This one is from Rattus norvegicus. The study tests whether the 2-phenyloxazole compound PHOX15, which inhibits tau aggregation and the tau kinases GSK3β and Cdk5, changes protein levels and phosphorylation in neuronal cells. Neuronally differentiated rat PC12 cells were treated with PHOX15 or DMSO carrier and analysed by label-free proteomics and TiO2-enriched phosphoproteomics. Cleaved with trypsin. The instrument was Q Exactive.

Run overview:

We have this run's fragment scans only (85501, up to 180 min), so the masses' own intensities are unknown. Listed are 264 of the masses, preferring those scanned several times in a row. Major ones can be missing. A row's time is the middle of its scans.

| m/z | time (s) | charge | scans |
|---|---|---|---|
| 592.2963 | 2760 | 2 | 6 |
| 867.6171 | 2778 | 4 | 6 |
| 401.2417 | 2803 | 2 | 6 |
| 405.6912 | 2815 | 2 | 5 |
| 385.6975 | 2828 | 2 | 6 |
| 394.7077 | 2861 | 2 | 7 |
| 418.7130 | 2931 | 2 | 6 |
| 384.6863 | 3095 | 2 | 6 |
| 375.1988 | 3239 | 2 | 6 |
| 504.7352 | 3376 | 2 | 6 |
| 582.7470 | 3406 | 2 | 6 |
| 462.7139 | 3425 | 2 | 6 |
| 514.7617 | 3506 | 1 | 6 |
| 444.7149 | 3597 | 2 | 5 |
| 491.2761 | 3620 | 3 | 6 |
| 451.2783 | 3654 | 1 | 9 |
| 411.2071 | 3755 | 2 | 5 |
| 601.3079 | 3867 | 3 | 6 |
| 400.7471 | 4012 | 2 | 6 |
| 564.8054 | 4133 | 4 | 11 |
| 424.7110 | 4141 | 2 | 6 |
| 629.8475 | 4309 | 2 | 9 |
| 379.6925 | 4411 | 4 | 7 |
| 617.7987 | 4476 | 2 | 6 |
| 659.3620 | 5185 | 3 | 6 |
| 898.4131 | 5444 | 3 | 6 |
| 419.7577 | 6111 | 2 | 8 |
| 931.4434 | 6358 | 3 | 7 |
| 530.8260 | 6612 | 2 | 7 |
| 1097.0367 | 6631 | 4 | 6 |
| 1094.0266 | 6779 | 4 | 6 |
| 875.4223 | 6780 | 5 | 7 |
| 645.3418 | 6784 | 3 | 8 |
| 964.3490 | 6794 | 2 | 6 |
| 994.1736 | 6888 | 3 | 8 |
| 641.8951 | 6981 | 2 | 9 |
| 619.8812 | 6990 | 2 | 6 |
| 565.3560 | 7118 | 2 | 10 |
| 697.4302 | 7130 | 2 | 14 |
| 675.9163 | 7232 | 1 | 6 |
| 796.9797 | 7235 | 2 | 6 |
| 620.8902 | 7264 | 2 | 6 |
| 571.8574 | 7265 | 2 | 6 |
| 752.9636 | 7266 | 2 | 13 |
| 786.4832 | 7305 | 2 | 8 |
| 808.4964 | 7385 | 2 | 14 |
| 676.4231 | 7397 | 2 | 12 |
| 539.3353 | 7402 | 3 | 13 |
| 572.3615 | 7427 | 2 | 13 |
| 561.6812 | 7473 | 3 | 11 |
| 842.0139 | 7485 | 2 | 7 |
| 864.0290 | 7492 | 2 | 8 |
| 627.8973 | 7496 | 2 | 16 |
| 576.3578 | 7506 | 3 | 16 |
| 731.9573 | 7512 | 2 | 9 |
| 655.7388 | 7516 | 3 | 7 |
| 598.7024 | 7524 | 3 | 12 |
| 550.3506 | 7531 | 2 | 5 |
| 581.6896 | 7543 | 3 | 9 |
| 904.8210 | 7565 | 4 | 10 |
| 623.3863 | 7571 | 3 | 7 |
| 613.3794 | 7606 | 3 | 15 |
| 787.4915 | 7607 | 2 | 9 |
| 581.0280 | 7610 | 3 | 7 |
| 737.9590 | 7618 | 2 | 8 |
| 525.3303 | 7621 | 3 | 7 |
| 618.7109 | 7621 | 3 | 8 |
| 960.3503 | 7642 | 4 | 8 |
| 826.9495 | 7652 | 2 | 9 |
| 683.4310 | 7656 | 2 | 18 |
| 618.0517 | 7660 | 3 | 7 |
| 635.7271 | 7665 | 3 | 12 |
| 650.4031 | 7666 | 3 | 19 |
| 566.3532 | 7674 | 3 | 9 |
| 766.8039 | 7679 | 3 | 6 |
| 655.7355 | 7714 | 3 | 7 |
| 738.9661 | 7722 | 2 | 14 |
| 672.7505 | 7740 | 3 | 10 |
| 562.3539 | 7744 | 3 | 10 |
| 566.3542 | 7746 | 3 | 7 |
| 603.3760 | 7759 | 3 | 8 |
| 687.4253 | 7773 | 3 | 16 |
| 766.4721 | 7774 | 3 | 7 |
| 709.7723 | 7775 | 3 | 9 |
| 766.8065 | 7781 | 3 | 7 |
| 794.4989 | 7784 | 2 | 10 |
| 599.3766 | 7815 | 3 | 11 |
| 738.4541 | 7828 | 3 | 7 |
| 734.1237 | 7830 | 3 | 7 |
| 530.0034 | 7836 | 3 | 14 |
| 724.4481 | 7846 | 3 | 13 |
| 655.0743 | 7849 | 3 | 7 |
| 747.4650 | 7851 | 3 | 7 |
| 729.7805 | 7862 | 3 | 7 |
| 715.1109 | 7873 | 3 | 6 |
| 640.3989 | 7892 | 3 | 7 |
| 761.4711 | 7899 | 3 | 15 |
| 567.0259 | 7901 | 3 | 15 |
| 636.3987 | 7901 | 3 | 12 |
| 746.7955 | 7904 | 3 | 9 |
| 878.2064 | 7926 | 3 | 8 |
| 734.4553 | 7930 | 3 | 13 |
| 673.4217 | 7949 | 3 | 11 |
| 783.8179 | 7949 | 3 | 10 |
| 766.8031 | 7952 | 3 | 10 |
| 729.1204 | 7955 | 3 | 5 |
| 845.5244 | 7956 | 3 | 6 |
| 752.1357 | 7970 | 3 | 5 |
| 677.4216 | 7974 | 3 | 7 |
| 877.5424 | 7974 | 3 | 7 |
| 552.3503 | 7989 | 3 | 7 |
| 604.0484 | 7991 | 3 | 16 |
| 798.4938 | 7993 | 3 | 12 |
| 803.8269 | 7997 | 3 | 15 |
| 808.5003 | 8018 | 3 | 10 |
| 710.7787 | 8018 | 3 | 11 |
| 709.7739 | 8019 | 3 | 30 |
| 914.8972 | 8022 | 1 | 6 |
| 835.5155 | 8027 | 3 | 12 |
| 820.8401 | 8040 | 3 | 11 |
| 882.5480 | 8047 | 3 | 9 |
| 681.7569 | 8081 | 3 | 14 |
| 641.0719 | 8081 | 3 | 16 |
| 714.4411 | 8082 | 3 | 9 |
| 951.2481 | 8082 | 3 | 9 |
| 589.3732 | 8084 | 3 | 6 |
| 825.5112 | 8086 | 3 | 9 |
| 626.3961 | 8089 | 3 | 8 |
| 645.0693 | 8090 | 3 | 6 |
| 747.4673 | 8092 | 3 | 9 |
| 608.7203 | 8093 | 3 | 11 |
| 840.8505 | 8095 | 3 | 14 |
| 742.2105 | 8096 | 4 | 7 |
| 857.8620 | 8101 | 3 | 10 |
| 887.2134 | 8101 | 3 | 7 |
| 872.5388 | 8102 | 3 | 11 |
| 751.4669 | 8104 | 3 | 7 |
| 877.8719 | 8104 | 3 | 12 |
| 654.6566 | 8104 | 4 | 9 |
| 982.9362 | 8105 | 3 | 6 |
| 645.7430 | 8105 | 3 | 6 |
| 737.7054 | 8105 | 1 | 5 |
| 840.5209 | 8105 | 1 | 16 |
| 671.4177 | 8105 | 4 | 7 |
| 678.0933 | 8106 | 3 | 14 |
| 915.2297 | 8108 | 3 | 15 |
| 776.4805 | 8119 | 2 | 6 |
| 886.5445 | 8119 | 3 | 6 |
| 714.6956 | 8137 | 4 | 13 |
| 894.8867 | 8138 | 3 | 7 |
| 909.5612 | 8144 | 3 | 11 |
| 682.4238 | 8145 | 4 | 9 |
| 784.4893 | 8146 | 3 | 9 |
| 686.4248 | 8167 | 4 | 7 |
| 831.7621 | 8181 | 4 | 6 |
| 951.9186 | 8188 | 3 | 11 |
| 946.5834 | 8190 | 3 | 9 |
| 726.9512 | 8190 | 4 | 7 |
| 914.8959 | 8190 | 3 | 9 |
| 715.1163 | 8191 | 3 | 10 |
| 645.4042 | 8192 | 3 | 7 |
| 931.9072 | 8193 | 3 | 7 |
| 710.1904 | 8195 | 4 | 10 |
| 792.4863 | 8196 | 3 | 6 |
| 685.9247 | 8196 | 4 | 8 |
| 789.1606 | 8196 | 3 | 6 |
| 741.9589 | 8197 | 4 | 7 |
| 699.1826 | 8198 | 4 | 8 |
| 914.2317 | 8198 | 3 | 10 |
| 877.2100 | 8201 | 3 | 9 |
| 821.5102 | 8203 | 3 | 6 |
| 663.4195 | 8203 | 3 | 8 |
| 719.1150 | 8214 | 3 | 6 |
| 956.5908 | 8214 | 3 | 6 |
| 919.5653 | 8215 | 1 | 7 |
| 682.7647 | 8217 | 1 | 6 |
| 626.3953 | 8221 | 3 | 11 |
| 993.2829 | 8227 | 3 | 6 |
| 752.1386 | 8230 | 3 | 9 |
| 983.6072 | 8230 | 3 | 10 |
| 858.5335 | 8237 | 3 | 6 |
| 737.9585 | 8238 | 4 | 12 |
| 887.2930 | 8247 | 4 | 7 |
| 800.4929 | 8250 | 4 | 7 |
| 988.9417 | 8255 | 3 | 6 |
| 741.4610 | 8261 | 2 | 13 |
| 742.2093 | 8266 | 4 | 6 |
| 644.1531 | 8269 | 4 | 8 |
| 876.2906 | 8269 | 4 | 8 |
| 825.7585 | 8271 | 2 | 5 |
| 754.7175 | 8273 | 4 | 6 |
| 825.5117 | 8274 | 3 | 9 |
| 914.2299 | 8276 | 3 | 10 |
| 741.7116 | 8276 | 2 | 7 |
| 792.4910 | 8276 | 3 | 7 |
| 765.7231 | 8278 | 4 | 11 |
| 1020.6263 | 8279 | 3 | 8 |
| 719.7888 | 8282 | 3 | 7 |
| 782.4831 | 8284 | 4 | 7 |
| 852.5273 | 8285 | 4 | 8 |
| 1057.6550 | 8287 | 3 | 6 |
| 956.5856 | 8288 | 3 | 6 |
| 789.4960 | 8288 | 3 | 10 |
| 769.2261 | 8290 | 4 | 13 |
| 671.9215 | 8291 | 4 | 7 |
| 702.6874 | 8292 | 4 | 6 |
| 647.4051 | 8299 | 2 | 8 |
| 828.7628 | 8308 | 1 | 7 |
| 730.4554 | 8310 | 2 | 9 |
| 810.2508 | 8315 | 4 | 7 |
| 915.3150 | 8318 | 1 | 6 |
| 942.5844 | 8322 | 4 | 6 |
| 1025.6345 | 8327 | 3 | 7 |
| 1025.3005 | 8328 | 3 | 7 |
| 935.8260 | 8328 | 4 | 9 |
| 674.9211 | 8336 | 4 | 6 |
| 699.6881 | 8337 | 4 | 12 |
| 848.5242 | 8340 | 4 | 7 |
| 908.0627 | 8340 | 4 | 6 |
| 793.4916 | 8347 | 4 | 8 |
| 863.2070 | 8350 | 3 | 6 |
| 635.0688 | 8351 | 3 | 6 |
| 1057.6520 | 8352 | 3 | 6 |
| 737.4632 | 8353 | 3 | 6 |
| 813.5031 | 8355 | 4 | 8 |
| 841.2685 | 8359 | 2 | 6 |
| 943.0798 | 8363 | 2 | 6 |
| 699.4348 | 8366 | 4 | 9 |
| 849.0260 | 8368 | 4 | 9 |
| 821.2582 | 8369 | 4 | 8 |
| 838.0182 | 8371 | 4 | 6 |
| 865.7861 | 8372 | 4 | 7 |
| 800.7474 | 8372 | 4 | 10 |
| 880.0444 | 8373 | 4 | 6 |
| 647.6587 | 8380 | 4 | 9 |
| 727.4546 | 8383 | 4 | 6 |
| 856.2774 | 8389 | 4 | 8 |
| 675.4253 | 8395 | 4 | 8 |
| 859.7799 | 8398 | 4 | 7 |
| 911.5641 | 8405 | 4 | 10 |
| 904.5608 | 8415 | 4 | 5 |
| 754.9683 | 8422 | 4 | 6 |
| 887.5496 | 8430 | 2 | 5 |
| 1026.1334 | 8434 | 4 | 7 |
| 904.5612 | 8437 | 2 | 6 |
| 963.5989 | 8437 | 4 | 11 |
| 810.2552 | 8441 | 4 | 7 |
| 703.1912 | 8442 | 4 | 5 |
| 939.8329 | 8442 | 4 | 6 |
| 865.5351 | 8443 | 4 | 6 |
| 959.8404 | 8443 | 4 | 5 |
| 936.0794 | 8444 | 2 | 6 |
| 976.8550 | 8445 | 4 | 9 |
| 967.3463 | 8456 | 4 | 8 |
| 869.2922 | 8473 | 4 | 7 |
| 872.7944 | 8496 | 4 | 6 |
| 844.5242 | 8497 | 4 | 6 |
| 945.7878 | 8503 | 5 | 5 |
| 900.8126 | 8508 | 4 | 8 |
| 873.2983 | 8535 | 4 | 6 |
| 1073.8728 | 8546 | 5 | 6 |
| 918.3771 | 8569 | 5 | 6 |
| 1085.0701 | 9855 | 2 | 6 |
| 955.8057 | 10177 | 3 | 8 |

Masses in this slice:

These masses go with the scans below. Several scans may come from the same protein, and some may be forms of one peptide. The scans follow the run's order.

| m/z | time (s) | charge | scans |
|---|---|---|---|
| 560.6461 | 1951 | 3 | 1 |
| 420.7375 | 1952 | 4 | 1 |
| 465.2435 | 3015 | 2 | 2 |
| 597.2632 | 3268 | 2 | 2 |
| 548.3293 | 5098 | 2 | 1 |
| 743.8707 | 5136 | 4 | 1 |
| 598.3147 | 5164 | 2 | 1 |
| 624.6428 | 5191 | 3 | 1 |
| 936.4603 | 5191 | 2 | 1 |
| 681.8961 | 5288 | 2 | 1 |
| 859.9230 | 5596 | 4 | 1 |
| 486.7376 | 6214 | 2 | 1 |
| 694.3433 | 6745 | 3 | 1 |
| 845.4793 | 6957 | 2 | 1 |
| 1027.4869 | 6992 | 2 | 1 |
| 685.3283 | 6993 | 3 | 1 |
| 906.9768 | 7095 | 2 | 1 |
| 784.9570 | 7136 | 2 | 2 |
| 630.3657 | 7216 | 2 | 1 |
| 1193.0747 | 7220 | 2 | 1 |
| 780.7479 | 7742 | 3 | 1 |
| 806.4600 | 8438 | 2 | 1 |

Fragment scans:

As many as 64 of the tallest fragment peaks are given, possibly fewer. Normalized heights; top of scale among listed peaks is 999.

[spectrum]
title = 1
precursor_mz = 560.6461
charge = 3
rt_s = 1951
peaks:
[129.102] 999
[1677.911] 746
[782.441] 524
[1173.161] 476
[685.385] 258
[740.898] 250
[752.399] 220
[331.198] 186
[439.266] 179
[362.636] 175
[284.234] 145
Top candidate: KAKEPSEKPPEKPSK
How sure: probable, 90%
Not ruled out: n/a
From: Microtubule-associated protein 1A (Map1a, P34926)
Identified fragments:
- 129.102: y1-H2O
- 331.198: y3
- 439.266: b4-H2O
- 685.385: y6
- 740.898: y13++
- 752.399: b7-H2O
- 782.441: y7

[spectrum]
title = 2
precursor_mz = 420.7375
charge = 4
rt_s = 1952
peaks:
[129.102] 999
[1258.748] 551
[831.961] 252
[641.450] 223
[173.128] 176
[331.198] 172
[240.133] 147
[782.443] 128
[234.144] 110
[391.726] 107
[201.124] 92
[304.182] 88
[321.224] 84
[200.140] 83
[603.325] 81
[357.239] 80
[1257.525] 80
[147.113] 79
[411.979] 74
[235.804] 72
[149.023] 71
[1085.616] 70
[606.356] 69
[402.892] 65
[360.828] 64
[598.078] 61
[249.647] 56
Top candidate: KAKEPSEKPPEKPSK
How sure: probable, 90%
Not ruled out: n/a
From: Microtubule-associated protein 1A (Map1a, P34926)
Identified fragments:
- 129.102: y1-H2O
- 147.113: y1
- 200.140: b2
- 234.144: y2
- 304.182: y8+++
- 331.198: y3
- 391.726: y7++
- 603.325: y11-H2O++
- 782.443: y7

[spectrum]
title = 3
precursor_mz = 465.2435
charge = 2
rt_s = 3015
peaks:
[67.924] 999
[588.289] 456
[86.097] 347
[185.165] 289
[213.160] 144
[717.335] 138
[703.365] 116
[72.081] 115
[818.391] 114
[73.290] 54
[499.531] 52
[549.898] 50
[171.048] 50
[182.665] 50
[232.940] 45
Top candidate: VIEPGC(cam)VR
How sure: uncertain, 45%
Not ruled out: n/a
From: DnaJ homolog subfamily A member 2 (Dnaja2, O35824), if the peptide is right
Identified fragments:
- 72.081: V immonium
- 86.097: L/I immonium
- 185.165: a2
- 213.160: b2
- 588.289: y5
- 717.335: y6

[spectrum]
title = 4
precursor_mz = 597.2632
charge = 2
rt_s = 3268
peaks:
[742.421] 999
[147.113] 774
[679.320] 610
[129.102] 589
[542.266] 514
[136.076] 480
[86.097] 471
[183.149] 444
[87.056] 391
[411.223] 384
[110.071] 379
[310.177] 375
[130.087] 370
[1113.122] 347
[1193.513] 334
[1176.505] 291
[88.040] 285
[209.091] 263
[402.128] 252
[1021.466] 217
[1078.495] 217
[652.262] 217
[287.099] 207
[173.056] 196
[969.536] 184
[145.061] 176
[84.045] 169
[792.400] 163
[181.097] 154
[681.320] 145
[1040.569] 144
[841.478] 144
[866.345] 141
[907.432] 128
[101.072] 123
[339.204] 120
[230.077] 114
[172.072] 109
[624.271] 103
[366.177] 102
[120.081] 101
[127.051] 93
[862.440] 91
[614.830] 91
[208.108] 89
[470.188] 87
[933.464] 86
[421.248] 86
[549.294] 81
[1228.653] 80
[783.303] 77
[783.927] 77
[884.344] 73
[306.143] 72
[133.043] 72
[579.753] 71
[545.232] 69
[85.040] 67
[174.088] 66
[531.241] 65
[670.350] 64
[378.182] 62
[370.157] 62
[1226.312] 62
Top candidate: DGNDLHMTYK
How sure: probable, 90%
Not ruled out: n/a
From: DnaJ homolog subfamily A member 2 (Dnaja2, O35824)
Identified fragments:
- 86.097: L/I immonium
- 87.056: N immonium
- 88.040: a1
- 110.071: H immonium
- 129.102: y1-H2O
- 130.087: y1-NH3
- 136.076: Y immonium
- 145.061: a2
- 147.113: y1
- 172.072: int(GN)
- 173.056: b2
- 230.077: int(ND)
- 287.099: b3
- 310.177: y2
- 366.177: int(DLH)
- 402.128: b4
- 411.223: y3
- 531.241: y9-NH3++
- 542.266: y4
- 624.271: a6
- 652.262: b6
- 679.320: y5
- 783.303: b7
- 792.400: y6
- 866.345: b8-H2O
- 884.344: b8
- 907.432: y7
- 1021.466: y8
- 1078.495: y9

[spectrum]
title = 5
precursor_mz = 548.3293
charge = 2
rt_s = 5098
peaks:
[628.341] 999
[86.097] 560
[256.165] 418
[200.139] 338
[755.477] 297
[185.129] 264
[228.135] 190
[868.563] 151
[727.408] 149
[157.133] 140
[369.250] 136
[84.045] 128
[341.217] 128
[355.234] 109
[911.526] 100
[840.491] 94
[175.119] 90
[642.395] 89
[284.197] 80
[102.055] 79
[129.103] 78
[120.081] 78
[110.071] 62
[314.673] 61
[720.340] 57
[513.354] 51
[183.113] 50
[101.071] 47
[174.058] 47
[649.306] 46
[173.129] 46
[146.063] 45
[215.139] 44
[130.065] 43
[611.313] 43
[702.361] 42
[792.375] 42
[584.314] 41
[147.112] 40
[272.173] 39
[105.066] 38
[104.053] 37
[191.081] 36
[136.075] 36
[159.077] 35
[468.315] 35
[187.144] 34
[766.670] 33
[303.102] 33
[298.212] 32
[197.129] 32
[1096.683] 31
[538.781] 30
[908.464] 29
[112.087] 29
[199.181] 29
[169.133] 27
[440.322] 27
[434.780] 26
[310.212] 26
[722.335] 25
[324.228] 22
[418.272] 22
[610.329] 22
Top candidate: ALALVPGTPTR
How sure: secure, 99%
Not ruled out: n/a
From: Microtubule-associated protein 1A (Map1a, P34926)
Identified fragments:
- 86.097: L/I immonium
- 112.087: R-NH3 immonium
- 157.133: a2
- 159.077: int(GT)
- 169.133: int(VP-CO)
- 175.119: y1
- 185.129: b2
- 197.129: int(VP)
- 256.165: b3
- 284.197: int(ALV)
- 298.212: int(LAL)
- 310.212: int(LVP)
- 314.673: y6++
- 369.250: b4
- 440.322: a5
- 468.315: b5
- 610.329: y6-H2O
- 611.313: y6-NH3
- 628.341: y6
- 727.408: y7
- 840.491: y8
- 911.526: y9
Probably co-isolated: NLILELKPR, charge 2, m/z 548.35; its peaks: b2 228.135, y2 272.173, b3 341.217, y5 642.395, y6 755.477, y7 868.563

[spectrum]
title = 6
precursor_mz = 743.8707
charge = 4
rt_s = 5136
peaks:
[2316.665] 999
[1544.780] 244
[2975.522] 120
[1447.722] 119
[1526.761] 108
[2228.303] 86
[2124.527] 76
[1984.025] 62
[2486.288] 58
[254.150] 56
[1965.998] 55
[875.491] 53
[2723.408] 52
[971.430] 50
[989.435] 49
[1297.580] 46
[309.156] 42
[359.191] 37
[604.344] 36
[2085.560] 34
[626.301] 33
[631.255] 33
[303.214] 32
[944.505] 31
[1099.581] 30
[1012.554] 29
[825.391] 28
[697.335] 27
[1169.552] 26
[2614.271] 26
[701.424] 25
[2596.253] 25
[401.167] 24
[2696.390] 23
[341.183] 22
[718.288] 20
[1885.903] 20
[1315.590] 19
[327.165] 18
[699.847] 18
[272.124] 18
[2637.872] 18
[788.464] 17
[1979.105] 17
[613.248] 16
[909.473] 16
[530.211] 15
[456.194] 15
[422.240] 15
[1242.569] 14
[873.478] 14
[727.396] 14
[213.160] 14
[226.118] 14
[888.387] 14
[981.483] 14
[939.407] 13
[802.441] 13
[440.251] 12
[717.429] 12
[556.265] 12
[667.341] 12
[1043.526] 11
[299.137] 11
Top candidate: ATVSPSTDETPAGTLPGGSFSHSALSVDRK
How sure: probable, 90%
Not ruled out: n/a
From: Microtubule-associated protein 1A (Map1a, P34926)
Identified fragments:
- 226.118: int(PAG)
- 254.150: b3-H2O
- 272.124: int(SPS)
- 299.137: int(PGGS)
- 303.214: y2
- 327.165: int(TPAG)
- 341.183: b4-H2O
- 359.191: b4
- 401.167: int(PSTD)
- 440.251: int(PAGTL)
- 530.211: int(PSTDE)
- 604.344: y5
- 631.255: int(PSTDET)
- 667.341: y12++
- 717.429: y6
- 788.464: y7
- 875.491: y8
- 888.387: b9
- 971.430: b10-H2O
- 989.435: b10
- 1012.554: y9
- 1099.581: y10
- 1297.580: b14-H2O
- 1315.590: b14
- 1447.722: y14
- 1526.761: y15-H2O
- 1544.780: y15
- 1965.998: y20-H2O
- 1984.025: y20
- 2596.253: y26-H2O
- 2614.271: y26

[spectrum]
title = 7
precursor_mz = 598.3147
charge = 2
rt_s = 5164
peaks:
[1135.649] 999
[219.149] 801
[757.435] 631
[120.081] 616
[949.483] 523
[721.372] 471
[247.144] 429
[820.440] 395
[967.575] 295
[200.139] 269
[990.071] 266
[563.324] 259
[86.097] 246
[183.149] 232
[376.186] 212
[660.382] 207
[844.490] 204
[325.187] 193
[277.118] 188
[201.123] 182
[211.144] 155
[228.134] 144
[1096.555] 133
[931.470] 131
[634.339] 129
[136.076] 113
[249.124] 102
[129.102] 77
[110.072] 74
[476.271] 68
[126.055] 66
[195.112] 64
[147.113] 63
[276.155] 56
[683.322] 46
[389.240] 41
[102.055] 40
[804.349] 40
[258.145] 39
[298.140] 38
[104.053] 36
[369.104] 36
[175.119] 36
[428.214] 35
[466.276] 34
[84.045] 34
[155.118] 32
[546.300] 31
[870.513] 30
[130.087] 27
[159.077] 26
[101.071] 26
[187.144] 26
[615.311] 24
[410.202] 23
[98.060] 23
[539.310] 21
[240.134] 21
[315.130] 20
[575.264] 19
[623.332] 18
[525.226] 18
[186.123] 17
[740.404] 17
Top candidate: VFEVSASSLEK
How sure: secure, 99%
Not ruled out: n/a
From: Leucine--tRNA ligase, cytoplasmic (Lars1, Q5PPJ6)
Identified fragments:
- 84.045: E-H2O immonium
- 86.097: L/I immonium
- 102.055: E immonium
- 120.081: F immonium
- 129.102: y1-H2O
- 130.087: y1-NH3
- 147.113: y1
- 159.077: int(SA)
- 201.123: int(SL)
- 219.149: a2
- 247.144: b2
- 249.124: int(FE-CO)
- 258.145: y2-H2O
- 276.155: y2
- 277.118: int(FE)
- 376.186: b3
- 389.240: y3
- 476.271: y4
- 615.311: b6-H2O
- 634.339: y6
- 721.372: y7
- 820.440: y8
- 931.470: y9-H2O
- 949.483: y9
- 1096.555: y10
Probably co-isolated: NLPLPPPPPPR, charge 2, m/z 597.85; its peaks: y1 175.119, b2 228.134, b3 325.187, y4 466.276, y6 660.382, y7 757.435, y8 870.513, y9 967.575

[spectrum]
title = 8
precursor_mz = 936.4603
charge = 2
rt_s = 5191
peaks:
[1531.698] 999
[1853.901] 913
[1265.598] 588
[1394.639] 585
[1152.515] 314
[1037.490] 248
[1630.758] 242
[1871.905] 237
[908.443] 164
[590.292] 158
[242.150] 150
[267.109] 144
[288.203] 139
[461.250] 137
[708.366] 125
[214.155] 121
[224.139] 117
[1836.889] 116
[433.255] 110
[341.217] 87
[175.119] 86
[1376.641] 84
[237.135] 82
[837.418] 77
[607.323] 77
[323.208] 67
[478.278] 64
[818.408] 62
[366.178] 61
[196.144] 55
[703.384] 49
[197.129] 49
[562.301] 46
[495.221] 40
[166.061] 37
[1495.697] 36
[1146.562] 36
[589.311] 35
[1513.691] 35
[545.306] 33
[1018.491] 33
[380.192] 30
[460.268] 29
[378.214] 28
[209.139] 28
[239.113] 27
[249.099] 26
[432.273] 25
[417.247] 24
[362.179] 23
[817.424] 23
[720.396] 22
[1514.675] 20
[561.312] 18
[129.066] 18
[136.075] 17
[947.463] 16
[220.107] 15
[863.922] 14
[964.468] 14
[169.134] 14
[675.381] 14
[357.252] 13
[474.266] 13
Top candidate: QLVHELDEAEYQEIR
How sure: secure, 99%
Not ruled out: n/a
From: Proteasome activator complex subunit 1 (Psme1, Q63797)
Identified fragments:
- 136.075: Y immonium
- 175.119: y1
- 209.139: int(VH-CO)
- 214.155: a2
- 224.139: b2-H2O
- 237.135: int(VH)
- 239.113: int(HE-CO)
- 242.150: b2
- 249.099: int(HE-H2O)
- 267.109: int(HE)
- 288.203: y2
- 323.208: b3-H2O
- 341.217: b3
- 362.179: int(HEL-H2O)
- 366.178: int(VHE)
- 380.192: int(HEL)
- 417.247: y3
- 460.268: b4-H2O
- 461.250: b4-NH3
- 478.278: b4
- 495.221: int(HELD)
- 545.306: y4
- 589.311: b5-H2O
- 590.292: b5-NH3
- 607.323: b5
- 703.384: b6-NH3
- 708.366: y5
- 720.396: b6
- 817.424: b7-H2O
- 818.408: b7-NH3
- 837.418: y6
- 863.922: y14-NH3++
- 908.443: y7
- 964.468: b8
- 1018.491: b9-NH3
- 1037.490: y8
- 1152.515: y9
- 1265.598: y10
- 1376.641: y11-H2O
- 1394.639: y11
- 1513.691: y12-H2O
- 1514.675: y12-NH3
- 1531.698: y12
- 1630.758: y13
- 1871.905: precursor

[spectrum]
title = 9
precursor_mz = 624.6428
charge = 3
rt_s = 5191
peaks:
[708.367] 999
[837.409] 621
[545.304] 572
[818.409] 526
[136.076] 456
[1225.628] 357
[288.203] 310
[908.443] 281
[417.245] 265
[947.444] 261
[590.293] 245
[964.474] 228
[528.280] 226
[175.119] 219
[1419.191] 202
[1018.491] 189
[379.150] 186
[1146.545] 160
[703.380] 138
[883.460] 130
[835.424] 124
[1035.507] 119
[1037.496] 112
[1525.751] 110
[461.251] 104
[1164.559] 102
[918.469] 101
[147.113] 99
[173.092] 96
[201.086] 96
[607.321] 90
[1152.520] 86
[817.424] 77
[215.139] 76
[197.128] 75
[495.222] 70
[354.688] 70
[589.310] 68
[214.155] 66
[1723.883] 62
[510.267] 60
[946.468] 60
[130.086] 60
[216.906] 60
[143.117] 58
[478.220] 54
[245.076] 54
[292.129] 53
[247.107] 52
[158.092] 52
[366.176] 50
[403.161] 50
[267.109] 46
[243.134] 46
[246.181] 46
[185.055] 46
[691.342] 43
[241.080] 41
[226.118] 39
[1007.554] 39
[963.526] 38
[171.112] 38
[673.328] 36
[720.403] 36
The same neutral mass as scan 8, in a different charge state and at about the same time. Shared peaks include that scan's y2, y3, y4, y5, y6, y7, y8 and y9.
Top candidate: QLVHELDEAEYQEIR
How sure: secure, 99%
Not ruled out: n/a
From: Proteasome activator complex subunit 1 (Psme1, Q63797)
Identified fragments:
- 136.076: Y immonium
- 158.092: y1-NH3
- 173.092: int(EA-CO)
- 175.119: y1
- 201.086: int(EA)
- 214.155: a2
- 215.139: int(EL-CO)
- 243.134: int(EL)
- 245.076: int(DE)
- 267.109: int(HE)
- 288.203: y2
- 292.129: int(YQ)
- 354.688: y5++
- 366.176: int(VHE)
- 417.245: y3
- 461.251: b4-NH3
- 495.222: int(HELD)
- 528.280: y4-NH3
- 545.304: y4
- 589.310: b5-H2O
- 590.293: b5-NH3
- 607.321: b5
- 691.342: y5-NH3
- 703.380: b6-NH3
- 708.367: y5
- 720.403: b6
- 817.424: b7-H2O
- 818.409: b7-NH3
- 835.424: b7
- 837.409: y6
- 908.443: y7
- 946.468: b8-H2O
- 947.444: b8-NH3
- 964.474: b8
- 1018.491: b9-NH3
- 1035.507: b9
- 1037.496: y8
- 1146.545: b10-H2O
- 1152.520: y9
- 1164.559: b10

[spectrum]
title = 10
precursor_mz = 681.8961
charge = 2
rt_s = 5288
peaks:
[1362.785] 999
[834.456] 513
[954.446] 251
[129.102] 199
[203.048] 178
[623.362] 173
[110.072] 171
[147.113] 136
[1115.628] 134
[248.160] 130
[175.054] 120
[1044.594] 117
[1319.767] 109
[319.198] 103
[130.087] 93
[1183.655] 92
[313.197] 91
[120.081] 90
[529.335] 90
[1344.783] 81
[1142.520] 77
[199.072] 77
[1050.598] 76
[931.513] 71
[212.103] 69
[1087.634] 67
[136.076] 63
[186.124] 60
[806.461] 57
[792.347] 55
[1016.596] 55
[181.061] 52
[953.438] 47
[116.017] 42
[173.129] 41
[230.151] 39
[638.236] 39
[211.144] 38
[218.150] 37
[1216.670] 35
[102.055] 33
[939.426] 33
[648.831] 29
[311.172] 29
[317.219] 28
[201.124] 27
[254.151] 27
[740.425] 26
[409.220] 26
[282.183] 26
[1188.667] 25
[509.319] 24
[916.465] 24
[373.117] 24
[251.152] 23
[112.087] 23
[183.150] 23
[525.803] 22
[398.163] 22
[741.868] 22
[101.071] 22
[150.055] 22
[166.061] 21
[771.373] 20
Top candidate: TVDIMSRKLATK
How sure: uncertain, 60%
Not ruled out: n/a
From: Cell division cycle 7-related protein kinase (Cdc7, D4A8S5), if the peptide is right
Identified fragments:
- 112.087: R-NH3 immonium
- 129.102: y1-H2O
- 130.087: y1-NH3
- 147.113: y1
- 173.129: a2
- 201.124: b2
- 230.151: y2-H2O
- 248.160: y2
- 319.198: y3
- 931.513: b8
- 1016.596: a9
- 1044.594: b9
- 1087.634: a10
- 1115.628: b10
- 1216.670: b11
- 1362.785: precursor

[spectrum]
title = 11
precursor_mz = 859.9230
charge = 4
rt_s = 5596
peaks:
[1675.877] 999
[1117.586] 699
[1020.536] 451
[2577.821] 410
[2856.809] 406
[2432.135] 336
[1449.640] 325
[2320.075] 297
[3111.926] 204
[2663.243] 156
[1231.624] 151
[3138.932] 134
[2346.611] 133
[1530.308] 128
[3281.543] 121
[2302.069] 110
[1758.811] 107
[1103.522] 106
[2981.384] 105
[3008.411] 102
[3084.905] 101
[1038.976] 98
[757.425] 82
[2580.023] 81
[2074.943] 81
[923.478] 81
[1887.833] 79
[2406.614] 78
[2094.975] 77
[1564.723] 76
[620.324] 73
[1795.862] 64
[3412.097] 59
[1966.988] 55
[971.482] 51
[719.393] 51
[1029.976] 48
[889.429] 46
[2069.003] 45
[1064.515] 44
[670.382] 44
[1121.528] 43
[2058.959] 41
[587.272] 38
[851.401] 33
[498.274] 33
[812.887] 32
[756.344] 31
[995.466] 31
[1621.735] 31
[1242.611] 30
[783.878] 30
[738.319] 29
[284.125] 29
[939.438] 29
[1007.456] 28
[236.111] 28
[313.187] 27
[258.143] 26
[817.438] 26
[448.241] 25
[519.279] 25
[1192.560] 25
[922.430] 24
Top candidate: KPSPFLSPSGDHEANGPGETSLNPPGFVTATAEK
How sure: probable, 90%
Not ruled out: n/a
From: Microtubule-associated protein 1A (Map1a, P34926)
Identified fragments:
- 258.143: y2-H2O
- 284.125: int(PGE)
- 313.187: b3
- 448.241: y4
- 498.274: int(PPGFV)
- 519.279: y5
- 620.324: y6
- 670.382: b6
- 719.393: y7
- 757.425: b7
- 851.401: b17-NH3++
- 923.478: y9
- 1020.536: y10
- 1103.522: b22++
- 1117.586: y11
- 1231.624: y12
- 1564.723: b15
- 1621.735: b16
- 1758.811: b18-NH3
- 1887.833: b19-NH3
- 2074.943: b21-H2O
- 2302.069: b23-H2O
- 2320.075: b23
- 2663.243: y27-NH3

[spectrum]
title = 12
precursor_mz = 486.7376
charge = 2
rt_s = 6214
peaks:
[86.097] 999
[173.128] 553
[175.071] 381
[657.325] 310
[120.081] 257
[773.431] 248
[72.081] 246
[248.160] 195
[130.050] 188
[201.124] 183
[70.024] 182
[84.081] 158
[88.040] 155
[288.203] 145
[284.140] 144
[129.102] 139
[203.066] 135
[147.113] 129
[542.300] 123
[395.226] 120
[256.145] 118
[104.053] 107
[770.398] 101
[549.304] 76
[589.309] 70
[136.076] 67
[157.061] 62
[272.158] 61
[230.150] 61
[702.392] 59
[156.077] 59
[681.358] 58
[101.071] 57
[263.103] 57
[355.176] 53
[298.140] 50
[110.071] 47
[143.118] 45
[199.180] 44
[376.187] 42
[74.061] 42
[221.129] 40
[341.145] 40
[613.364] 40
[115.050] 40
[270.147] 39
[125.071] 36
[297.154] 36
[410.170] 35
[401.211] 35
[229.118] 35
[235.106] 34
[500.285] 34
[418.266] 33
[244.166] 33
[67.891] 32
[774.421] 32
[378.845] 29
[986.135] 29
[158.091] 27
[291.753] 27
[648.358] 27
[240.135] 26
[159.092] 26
Top candidate: DSLDFFTK
How sure: secure, 99%
Not ruled out: n/a
From: Guanine nucleotide-binding protein-like 3 (Gnl3, Q811S9)
Identified fragments:
- 74.061: T immonium
- 84.081: K-NH3 immonium
- 86.097: L/I immonium
- 88.040: a1
- 120.081: F immonium
- 129.102: y1-H2O
- 147.113: y1
- 173.128: int(SL-CO)
- 175.071: a2
- 201.124: int(SL)
- 203.066: b2
- 229.118: int(LD)
- 230.150: y2-H2O
- 235.106: int(DF-CO)
- 248.160: y2
- 263.103: int(DF)
- 298.140: b3-H2O
- 376.187: int(LDF)
- 395.226: y3
- 410.170: int(DFF)
- 542.300: y4
- 657.325: y5
- 770.398: y6

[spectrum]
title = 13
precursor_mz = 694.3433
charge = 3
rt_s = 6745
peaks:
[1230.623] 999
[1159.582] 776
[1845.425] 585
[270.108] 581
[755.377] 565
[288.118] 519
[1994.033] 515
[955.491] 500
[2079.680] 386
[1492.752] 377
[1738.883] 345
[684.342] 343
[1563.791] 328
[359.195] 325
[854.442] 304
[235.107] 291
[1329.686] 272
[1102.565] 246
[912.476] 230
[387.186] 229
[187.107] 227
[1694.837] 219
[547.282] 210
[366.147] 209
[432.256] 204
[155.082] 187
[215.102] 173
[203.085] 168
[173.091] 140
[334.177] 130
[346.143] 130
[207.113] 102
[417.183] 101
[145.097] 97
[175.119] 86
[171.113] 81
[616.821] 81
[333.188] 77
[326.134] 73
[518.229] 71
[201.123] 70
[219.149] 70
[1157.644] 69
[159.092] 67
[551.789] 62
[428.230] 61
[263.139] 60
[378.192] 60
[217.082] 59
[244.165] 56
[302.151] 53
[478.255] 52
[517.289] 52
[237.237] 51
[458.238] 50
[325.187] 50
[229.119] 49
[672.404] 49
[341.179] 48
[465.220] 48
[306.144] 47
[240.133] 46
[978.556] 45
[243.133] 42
Top candidate: ATDVMAYVAGFTVAHDVSAR
How sure: secure, 99%
Not ruled out: n/a
From: Oxaloacetate tautomerase Fahd2a, mitochondrial (Fahd2a, B2RYW9)
Identified fragments:
- 145.097: a2
- 155.082: b2-H2O
- 171.113: int(VA)
- 173.091: b2
- 175.119: y1
- 187.107: int(VS)
- 201.123: int(TV)
- 203.085: int(MA)
- 207.113: int(AY-CO)
- 215.102: int(DV)
- 217.082: int(TD)
- 235.107: int(AY)
- 263.139: int(YV)
- 270.108: b3-H2O
- 288.118: b3
- 302.151: int(VMA)
- 306.144: int(GFT)
- 333.188: y3
- 334.177: int(AYV)
- 346.143: int(DVM)
- 359.195: a4
- 366.147: int(MAY)
- 378.192: y7++
- 387.186: b4
- 417.183: int(DVMA)
- 432.256: y4
- 478.255: y9++
- 518.229: b5
- 547.282: y5
- 551.789: y10++
- 684.342: y6
- 755.377: y7
- 854.442: y8
- 955.491: y9
- 1102.565: y10
- 1159.582: y11
- 1230.623: y12
- 1329.686: y13
- 1492.752: y14
- 1563.791: y15
- 1694.837: y16

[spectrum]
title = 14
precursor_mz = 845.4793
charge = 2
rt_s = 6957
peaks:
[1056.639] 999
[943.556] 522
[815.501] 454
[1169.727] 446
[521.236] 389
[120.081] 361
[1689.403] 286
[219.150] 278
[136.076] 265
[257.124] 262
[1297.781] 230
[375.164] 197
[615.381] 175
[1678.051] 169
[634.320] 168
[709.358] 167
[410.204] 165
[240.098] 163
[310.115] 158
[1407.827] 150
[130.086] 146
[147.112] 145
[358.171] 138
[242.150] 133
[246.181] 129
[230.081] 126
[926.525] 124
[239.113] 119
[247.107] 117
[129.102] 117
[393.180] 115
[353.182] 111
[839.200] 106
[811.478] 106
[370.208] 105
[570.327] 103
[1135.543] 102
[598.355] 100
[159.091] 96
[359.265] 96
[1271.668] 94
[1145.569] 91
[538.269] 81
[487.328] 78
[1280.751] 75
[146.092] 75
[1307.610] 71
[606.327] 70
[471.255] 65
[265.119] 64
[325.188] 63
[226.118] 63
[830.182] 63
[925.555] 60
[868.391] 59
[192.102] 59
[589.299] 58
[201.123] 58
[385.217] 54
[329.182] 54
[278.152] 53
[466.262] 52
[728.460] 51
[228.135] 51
Top candidate: YTQQIIQSIQQLVK
How sure: secure, 99%
Not ruled out: n/a
From: Polyribonucleotide nucleotidyltransferase 1, mitochondrial (Pnpt1, G3V6G7)
Identified fragments:
- 129.102: y1-H2O
- 130.086: y1-NH3
- 136.076: Y immonium
- 147.112: y1
- 201.123: int(SI)
- 242.150: int(QI)
- 246.181: y2
- 247.107: b2-H2O
- 257.124: int(QQ)
- 265.119: b2
- 329.182: int(IQS)
- 358.171: int(TQQ)
- 359.265: y3
- 370.208: int(QQI)
- 375.164: b3-H2O
- 393.180: b3
- 471.255: int(TQQI)
- 487.328: y4
- 521.236: b4
- 598.355: y5-NH3
- 606.327: a5
- 615.381: y5
- 634.320: b5
- 728.460: y6
- 815.501: y7
- 925.555: y8-H2O
- 926.525: y8-NH3
- 943.556: y8
- 1056.639: y9
- 1169.727: y10
- 1280.751: y11-NH3
- 1297.781: y11
- 1407.827: y12-H2O

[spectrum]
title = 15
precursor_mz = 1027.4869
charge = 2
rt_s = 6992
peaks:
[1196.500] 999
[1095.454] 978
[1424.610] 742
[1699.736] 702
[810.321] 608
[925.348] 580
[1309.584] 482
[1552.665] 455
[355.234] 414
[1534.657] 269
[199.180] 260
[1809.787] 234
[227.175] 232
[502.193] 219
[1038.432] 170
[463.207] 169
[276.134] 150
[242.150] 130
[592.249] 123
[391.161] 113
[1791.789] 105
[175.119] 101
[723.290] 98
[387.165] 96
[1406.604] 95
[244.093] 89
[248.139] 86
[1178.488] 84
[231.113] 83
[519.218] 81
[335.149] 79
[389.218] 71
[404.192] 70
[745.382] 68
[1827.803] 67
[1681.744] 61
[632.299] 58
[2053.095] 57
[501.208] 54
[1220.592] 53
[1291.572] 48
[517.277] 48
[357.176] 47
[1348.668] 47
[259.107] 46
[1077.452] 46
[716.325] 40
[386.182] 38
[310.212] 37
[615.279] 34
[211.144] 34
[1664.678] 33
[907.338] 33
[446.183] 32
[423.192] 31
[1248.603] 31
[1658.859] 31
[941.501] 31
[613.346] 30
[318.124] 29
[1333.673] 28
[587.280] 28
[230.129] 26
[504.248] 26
Top candidate: LLQFQDLTGIDSMEQC(cam)R
How sure: secure, 99%
Not ruled out: n/a
From: FAS-associated factor 2 (rCG_24095, A6KAX8)
Identified fragments:
- 175.119: y1
- 199.180: a2
- 227.175: b2
- 242.150: int(LQ)
- 244.093: int(QD)
- 248.139: int(QF-CO)
- 276.134: int(QF)
- 318.124: y2-NH3
- 335.149: y2
- 355.234: b3
- 357.176: int(QDL)
- 389.218: int(LQF)
- 391.161: int(FQD)
- 404.192: int(QFQ)
- 446.183: y3-NH3
- 463.207: y3
- 504.248: int(FQDL)
- 517.277: int(LQFQ)
- 519.218: int(QFQD)
- 592.249: y4
- 723.290: y5
- 745.382: b6
- 810.321: y6
- 907.338: y7-H2O
- 925.348: y7
- 941.501: b8-H2O
- 1038.432: y8
- 1077.452: y9-H2O
- 1095.454: y9
- 1178.488: y10-H2O
- 1196.500: y10
- 1291.572: y11-H2O
- 1309.584: y11
- 1406.604: y12-H2O
- 1424.610: y12
- 1534.657: y13-H2O
- 1552.665: y13
- 1699.736: y14
- 1809.787: y15-H2O
- 1827.803: y15

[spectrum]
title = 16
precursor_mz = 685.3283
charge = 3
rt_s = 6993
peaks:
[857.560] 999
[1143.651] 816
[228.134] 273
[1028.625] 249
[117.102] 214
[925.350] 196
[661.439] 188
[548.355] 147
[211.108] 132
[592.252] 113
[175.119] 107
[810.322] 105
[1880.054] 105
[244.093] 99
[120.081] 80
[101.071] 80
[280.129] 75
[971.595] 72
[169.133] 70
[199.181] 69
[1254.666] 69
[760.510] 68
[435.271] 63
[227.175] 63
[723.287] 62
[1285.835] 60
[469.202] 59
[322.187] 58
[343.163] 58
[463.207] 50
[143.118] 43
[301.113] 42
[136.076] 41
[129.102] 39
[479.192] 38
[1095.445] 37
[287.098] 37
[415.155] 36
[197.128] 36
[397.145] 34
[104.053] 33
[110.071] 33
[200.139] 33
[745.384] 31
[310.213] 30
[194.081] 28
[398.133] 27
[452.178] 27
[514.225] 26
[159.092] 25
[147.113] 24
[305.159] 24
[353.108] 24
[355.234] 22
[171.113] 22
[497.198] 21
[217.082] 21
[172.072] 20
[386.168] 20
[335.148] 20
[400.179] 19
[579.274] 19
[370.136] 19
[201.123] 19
The same neutral mass as scan 15, at another charge and at about the same time. Shared peaks include that scan's y1, y2, y3, y4, y5, y6, y7 and y9.
Top candidate: LLQFQDLTGIDSMEQC(cam)R
How sure: secure, 99%
Not ruled out: n/a
From: FAS-associated factor 2 (rCG_24095, A6KAX8)
Identified fragments:
- 101.071: Q immonium
- 104.053: M immonium
- 120.081: F immonium
- 175.119: y1
- 199.181: a2
- 227.175: b2
- 335.148: y2
- 355.234: b3
- 397.145: y6-NH3++
- 463.207: y3
- 592.252: y4
- 723.287: y5
- 745.384: b6
- 810.322: y6
- 925.350: y7
- 1095.445: y9
Probably co-isolated: VQDGNPVILLFR, charge 2, m/z 685.89; its peaks: b2 228.134, y2 322.187, b3 343.163, b4 400.179, y3 435.271, b5 514.225, y4 548.355, y5 661.439, y6 760.510, y7 857.560, y9 1028.625, y10 1143.651

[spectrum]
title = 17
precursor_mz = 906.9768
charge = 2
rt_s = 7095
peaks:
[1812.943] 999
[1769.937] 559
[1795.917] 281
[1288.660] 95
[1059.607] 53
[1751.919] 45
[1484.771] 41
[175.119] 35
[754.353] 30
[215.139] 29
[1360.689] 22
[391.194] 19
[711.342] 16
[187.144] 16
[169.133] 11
Top candidate: (carb)-GPVREGDVLTLLESER
How sure: outside chance, 35%
Not ruled out: n/a
From: Small ribosomal subunit protein eS28 (Rps28, P62859), if the peptide is right
Identified fragments:
- 175.119: y1
- 391.194: y3
- 754.353: b7
- 1059.607: y9
- 1360.689: y12
- 1812.943: precursor

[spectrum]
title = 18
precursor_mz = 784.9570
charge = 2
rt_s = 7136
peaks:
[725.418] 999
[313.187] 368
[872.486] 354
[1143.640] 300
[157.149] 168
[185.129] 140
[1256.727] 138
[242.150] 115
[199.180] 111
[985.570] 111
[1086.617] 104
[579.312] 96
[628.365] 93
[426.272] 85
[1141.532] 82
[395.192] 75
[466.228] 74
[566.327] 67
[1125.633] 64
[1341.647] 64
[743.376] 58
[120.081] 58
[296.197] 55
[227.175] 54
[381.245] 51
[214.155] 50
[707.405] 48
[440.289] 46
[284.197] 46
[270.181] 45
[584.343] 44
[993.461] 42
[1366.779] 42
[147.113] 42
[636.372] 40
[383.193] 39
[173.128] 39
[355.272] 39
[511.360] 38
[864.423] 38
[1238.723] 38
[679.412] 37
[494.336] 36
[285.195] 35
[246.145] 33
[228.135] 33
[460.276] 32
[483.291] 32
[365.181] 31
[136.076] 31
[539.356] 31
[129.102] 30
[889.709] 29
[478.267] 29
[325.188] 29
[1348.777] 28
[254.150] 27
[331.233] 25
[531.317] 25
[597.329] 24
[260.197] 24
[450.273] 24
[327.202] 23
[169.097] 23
Top candidate: ALQLGTLFPPAEALK
How sure: secure, 99%
Not ruled out: n/a
From: Enoyl-CoA delta isomerase 1, mitochondrial (Eci1, P23965)
Identified fragments:
- 120.081: F immonium
- 129.102: y1-H2O
- 147.113: y1
- 169.097: int(PA)
- 185.129: b2
- 214.155: int(LQ-CO)
- 242.150: int(LQ)
- 260.197: y2
- 285.195: a3
- 313.187: b3
- 331.233: y3
- 395.192: int(PPAE)
- 426.272: b4
- 460.276: y4
- 466.228: int(PPAEA)
- 483.291: b5
- 531.317: y5
- 566.327: b6-H2O
- 579.312: int(PPAEAL)
- 584.343: b6
- 628.365: y6
- 679.412: b7-H2O
- 707.405: y7-H2O
- 725.418: y7
- 872.486: y8
- 985.570: y9
- 1086.617: y10
- 1125.633: y11-H2O
- 1143.640: y11
- 1238.723: y12-H2O
- 1256.727: y12
- 1366.779: y13-H2O

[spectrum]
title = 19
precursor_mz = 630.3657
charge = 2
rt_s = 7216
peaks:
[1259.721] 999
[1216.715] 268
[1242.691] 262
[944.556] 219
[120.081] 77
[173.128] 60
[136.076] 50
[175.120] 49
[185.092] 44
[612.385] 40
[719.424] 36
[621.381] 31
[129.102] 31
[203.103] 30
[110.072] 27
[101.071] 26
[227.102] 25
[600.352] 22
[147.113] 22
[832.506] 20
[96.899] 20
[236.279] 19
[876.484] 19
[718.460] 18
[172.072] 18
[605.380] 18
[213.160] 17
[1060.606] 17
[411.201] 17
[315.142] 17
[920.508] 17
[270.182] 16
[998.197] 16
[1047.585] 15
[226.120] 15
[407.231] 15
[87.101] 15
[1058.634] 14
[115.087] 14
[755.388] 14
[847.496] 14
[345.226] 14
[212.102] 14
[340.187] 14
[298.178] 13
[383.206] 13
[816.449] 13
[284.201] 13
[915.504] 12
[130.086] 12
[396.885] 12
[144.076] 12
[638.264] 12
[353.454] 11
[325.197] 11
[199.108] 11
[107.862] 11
Top candidate: TTIPELFAIVR
How sure: probable, 90%
Not ruled out: n/a
From: Similar to CLIP-170-related protein (Predicted) (Clip3, A6J9W1)
Identified fragments:
- 120.081: F immonium
- 175.120: y1
- 185.092: b2-H2O
- 203.103: b2
- 298.178: b3-H2O
- 605.380: y5
- 718.460: y6
- 847.496: y7
- 944.556: y8

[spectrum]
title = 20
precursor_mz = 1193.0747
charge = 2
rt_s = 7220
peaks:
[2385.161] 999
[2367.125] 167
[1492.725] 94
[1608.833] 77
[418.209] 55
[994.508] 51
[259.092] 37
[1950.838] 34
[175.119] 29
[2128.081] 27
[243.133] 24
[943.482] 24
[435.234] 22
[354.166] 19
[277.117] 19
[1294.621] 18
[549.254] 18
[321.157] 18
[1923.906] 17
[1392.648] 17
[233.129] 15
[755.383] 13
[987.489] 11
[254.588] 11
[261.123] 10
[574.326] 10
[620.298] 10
Top candidate: EELEFEVPFRDLGFNGAPYR
How sure: probable, 90%
Not ruled out: n/a
From: FACT complex subunit (Supt16h, D4A4J0)
Identified fragments:
- 175.119: y1
- 259.092: b2
- 321.157: y2-NH3
- 354.166: b3-H2O
- 418.209: y3-NH3
- 435.234: y3
- 755.383: y13++
- 994.508: y9
- 1492.725: y13-NH3
- 1608.833: y14
- 2385.161: precursor

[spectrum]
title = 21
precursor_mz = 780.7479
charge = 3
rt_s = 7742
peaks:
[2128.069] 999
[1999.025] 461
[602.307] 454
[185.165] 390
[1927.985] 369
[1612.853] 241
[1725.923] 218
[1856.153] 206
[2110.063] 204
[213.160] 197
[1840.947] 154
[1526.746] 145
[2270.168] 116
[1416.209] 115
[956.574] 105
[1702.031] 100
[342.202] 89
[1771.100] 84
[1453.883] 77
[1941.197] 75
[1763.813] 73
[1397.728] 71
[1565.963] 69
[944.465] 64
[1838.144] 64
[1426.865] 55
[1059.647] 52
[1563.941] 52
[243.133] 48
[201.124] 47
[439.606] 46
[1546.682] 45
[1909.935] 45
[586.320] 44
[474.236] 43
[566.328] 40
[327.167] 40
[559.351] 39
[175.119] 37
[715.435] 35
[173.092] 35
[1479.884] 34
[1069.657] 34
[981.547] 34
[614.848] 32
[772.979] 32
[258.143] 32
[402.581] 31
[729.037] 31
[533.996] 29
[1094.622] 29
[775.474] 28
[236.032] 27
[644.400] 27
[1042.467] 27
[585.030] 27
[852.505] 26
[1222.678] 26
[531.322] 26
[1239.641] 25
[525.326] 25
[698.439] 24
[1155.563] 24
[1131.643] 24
Top candidate: VIEASDIVLEVLDARDPLGC(cam)R
How sure: probable, 90%
Not ruled out: n/a
From: Guanine nucleotide-binding protein-like 3 (Gnl3, Q811S9)
Identified fragments:
- 175.119: y1
- 185.165: a2
- 213.160: b2
- 243.133: int(IE)
- 342.202: b3
- 602.307: y5
- 944.465: y8
- 1042.467: y9-NH3
- 1155.563: y10-NH3
- 1612.853: y14
- 1725.923: y15
- 1840.947: y16
- 1927.985: y17
- 1999.025: y18
- 2110.063: y19-H2O
- 2128.069: y19

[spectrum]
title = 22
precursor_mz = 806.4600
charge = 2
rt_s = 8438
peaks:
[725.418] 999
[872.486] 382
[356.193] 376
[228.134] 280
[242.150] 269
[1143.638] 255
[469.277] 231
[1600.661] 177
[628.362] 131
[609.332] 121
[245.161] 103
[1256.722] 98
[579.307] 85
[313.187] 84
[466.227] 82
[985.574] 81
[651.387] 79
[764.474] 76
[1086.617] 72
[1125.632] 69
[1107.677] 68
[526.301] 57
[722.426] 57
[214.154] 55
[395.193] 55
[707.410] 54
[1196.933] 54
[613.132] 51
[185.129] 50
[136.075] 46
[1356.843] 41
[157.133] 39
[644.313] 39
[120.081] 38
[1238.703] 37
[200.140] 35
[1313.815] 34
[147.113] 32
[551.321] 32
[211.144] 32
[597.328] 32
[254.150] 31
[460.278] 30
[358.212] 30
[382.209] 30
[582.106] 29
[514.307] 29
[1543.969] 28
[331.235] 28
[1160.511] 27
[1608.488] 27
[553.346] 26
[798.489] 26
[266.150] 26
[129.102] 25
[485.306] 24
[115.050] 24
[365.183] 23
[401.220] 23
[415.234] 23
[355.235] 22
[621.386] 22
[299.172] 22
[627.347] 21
Relative to scan 18, this peptide measures about 43.01 Da heavier. Shared peaks include that scan's y4, y6, y7, y8, y9, y10, y11 and y12. Moved by the same mass: that scan's b2 to 228.134, b3 to 356.193, b4 to 469.277, b5 to 526.301, b6 to 627.347.
Top candidate: (carb)-ALQLGTLFPPAEALK
How sure: probable, 90%
Not ruled out: n/a
From: Enoyl-CoA delta isomerase 1, mitochondrial (Eci1, P23965)
Identified fragments:
- 115.050: b1
- 120.081: F immonium
- 129.102: y1-H2O
- 147.113: y1
- 157.133: int(AL-CO)
- 185.129: int(AL)
- 200.140: a2
- 214.154: int(LQ-CO)
- 228.134: b2
- 242.150: int(LQ)
- 266.150: int(PPA)
- 299.172: int(QLG)
- 331.235: y3
- 355.235: int(LQL)
- 356.193: b3
- 358.212: int(LFP)
- 395.193: int(PPAE)
- 460.278: y4
- 466.227: int(PPAEA)
- 469.277: b4
- 526.301: b5
- 609.332: b6-H2O
- 627.347: b6
- 628.362: y6
- 707.410: y7-H2O
- 722.426: b7-H2O
- 725.418: y7
- 872.486: y8
- 985.574: y9
- 1086.617: y10
- 1125.632: y11-H2O
- 1143.638: y11
- 1238.703: y12-H2O
- 1256.722: y12

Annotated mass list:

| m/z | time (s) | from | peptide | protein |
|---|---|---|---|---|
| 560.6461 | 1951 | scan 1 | KAKEPSEKPPEKPSK | Map1a |
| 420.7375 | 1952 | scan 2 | KAKEPSEKPPEKPSK | Map1a |
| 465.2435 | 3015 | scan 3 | VIEPGC(cam)VR (only a guess) | Dnaja2, if the peptide is right |
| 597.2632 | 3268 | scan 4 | DGNDLHMTYK | Dnaja2 |
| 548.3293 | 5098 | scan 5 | ALALVPGTPTR | Map1a |
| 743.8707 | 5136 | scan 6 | ATVSPSTDETPAGTLPGGSFSHSALSVDRK | Map1a |
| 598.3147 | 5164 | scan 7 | VFEVSASSLEK | Lars1 |
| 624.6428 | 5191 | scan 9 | QLVHELDEAEYQEIR | Psme1 |
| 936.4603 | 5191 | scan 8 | QLVHELDEAEYQEIR | Psme1 |
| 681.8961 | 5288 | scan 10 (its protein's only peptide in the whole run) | TVDIMSRKLATK (uncertain) | Cdc7, if the peptide is right (rests on one peptide) |
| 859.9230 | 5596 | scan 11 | KPSPFLSPSGDHEANGPGETSLNPPGFVTATAEK | Map1a |
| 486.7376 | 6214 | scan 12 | DSLDFFTK | Gnl3 |
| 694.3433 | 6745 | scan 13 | ATDVMAYVAGFTVAHDVSAR | Fahd2a |
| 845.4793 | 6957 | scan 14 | YTQQIIQSIQQLVK | Pnpt1 |
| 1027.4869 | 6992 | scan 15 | LLQFQDLTGIDSMEQC(cam)R | FAS-associated factor 2 (A6KAX8) |
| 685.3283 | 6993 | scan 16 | LLQFQDLTGIDSMEQC(cam)R | FAS-associated factor 2 (A6KAX8) |
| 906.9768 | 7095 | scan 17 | (carb)-GPVREGDVLTLLESER (only a guess) | Rps28, if the peptide is right |
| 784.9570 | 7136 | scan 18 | ALQLGTLFPPAEALK | Eci1 |
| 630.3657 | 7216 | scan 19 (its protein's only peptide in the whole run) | TTIPELFAIVR | Clip3 (rests on one peptide) |
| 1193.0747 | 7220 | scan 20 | EELEFEVPFRDLGFNGAPYR | Supt16h |
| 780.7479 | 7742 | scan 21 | VIEASDIVLEVLDARDPLGC(cam)R | Gnl3 |
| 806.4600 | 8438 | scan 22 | (carb)-ALQLGTLFPPAEALK | Eci1 |

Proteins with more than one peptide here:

- Scans 1, 2, 5, 6 and 11: 4 peptides of Microtubule-associated protein 1A (Map1a, P34926). These scans cover residues 362-376, 1249-1278, 2170-2180 and 2321-2354 of its 2774 residues.
- Scans 12 and 21: 2 peptides of Guanine nucleotide-binding protein-like 3 (Gnl3, Q811S9). These scans cover residues 135-155 and 355-362 of its 538 residues.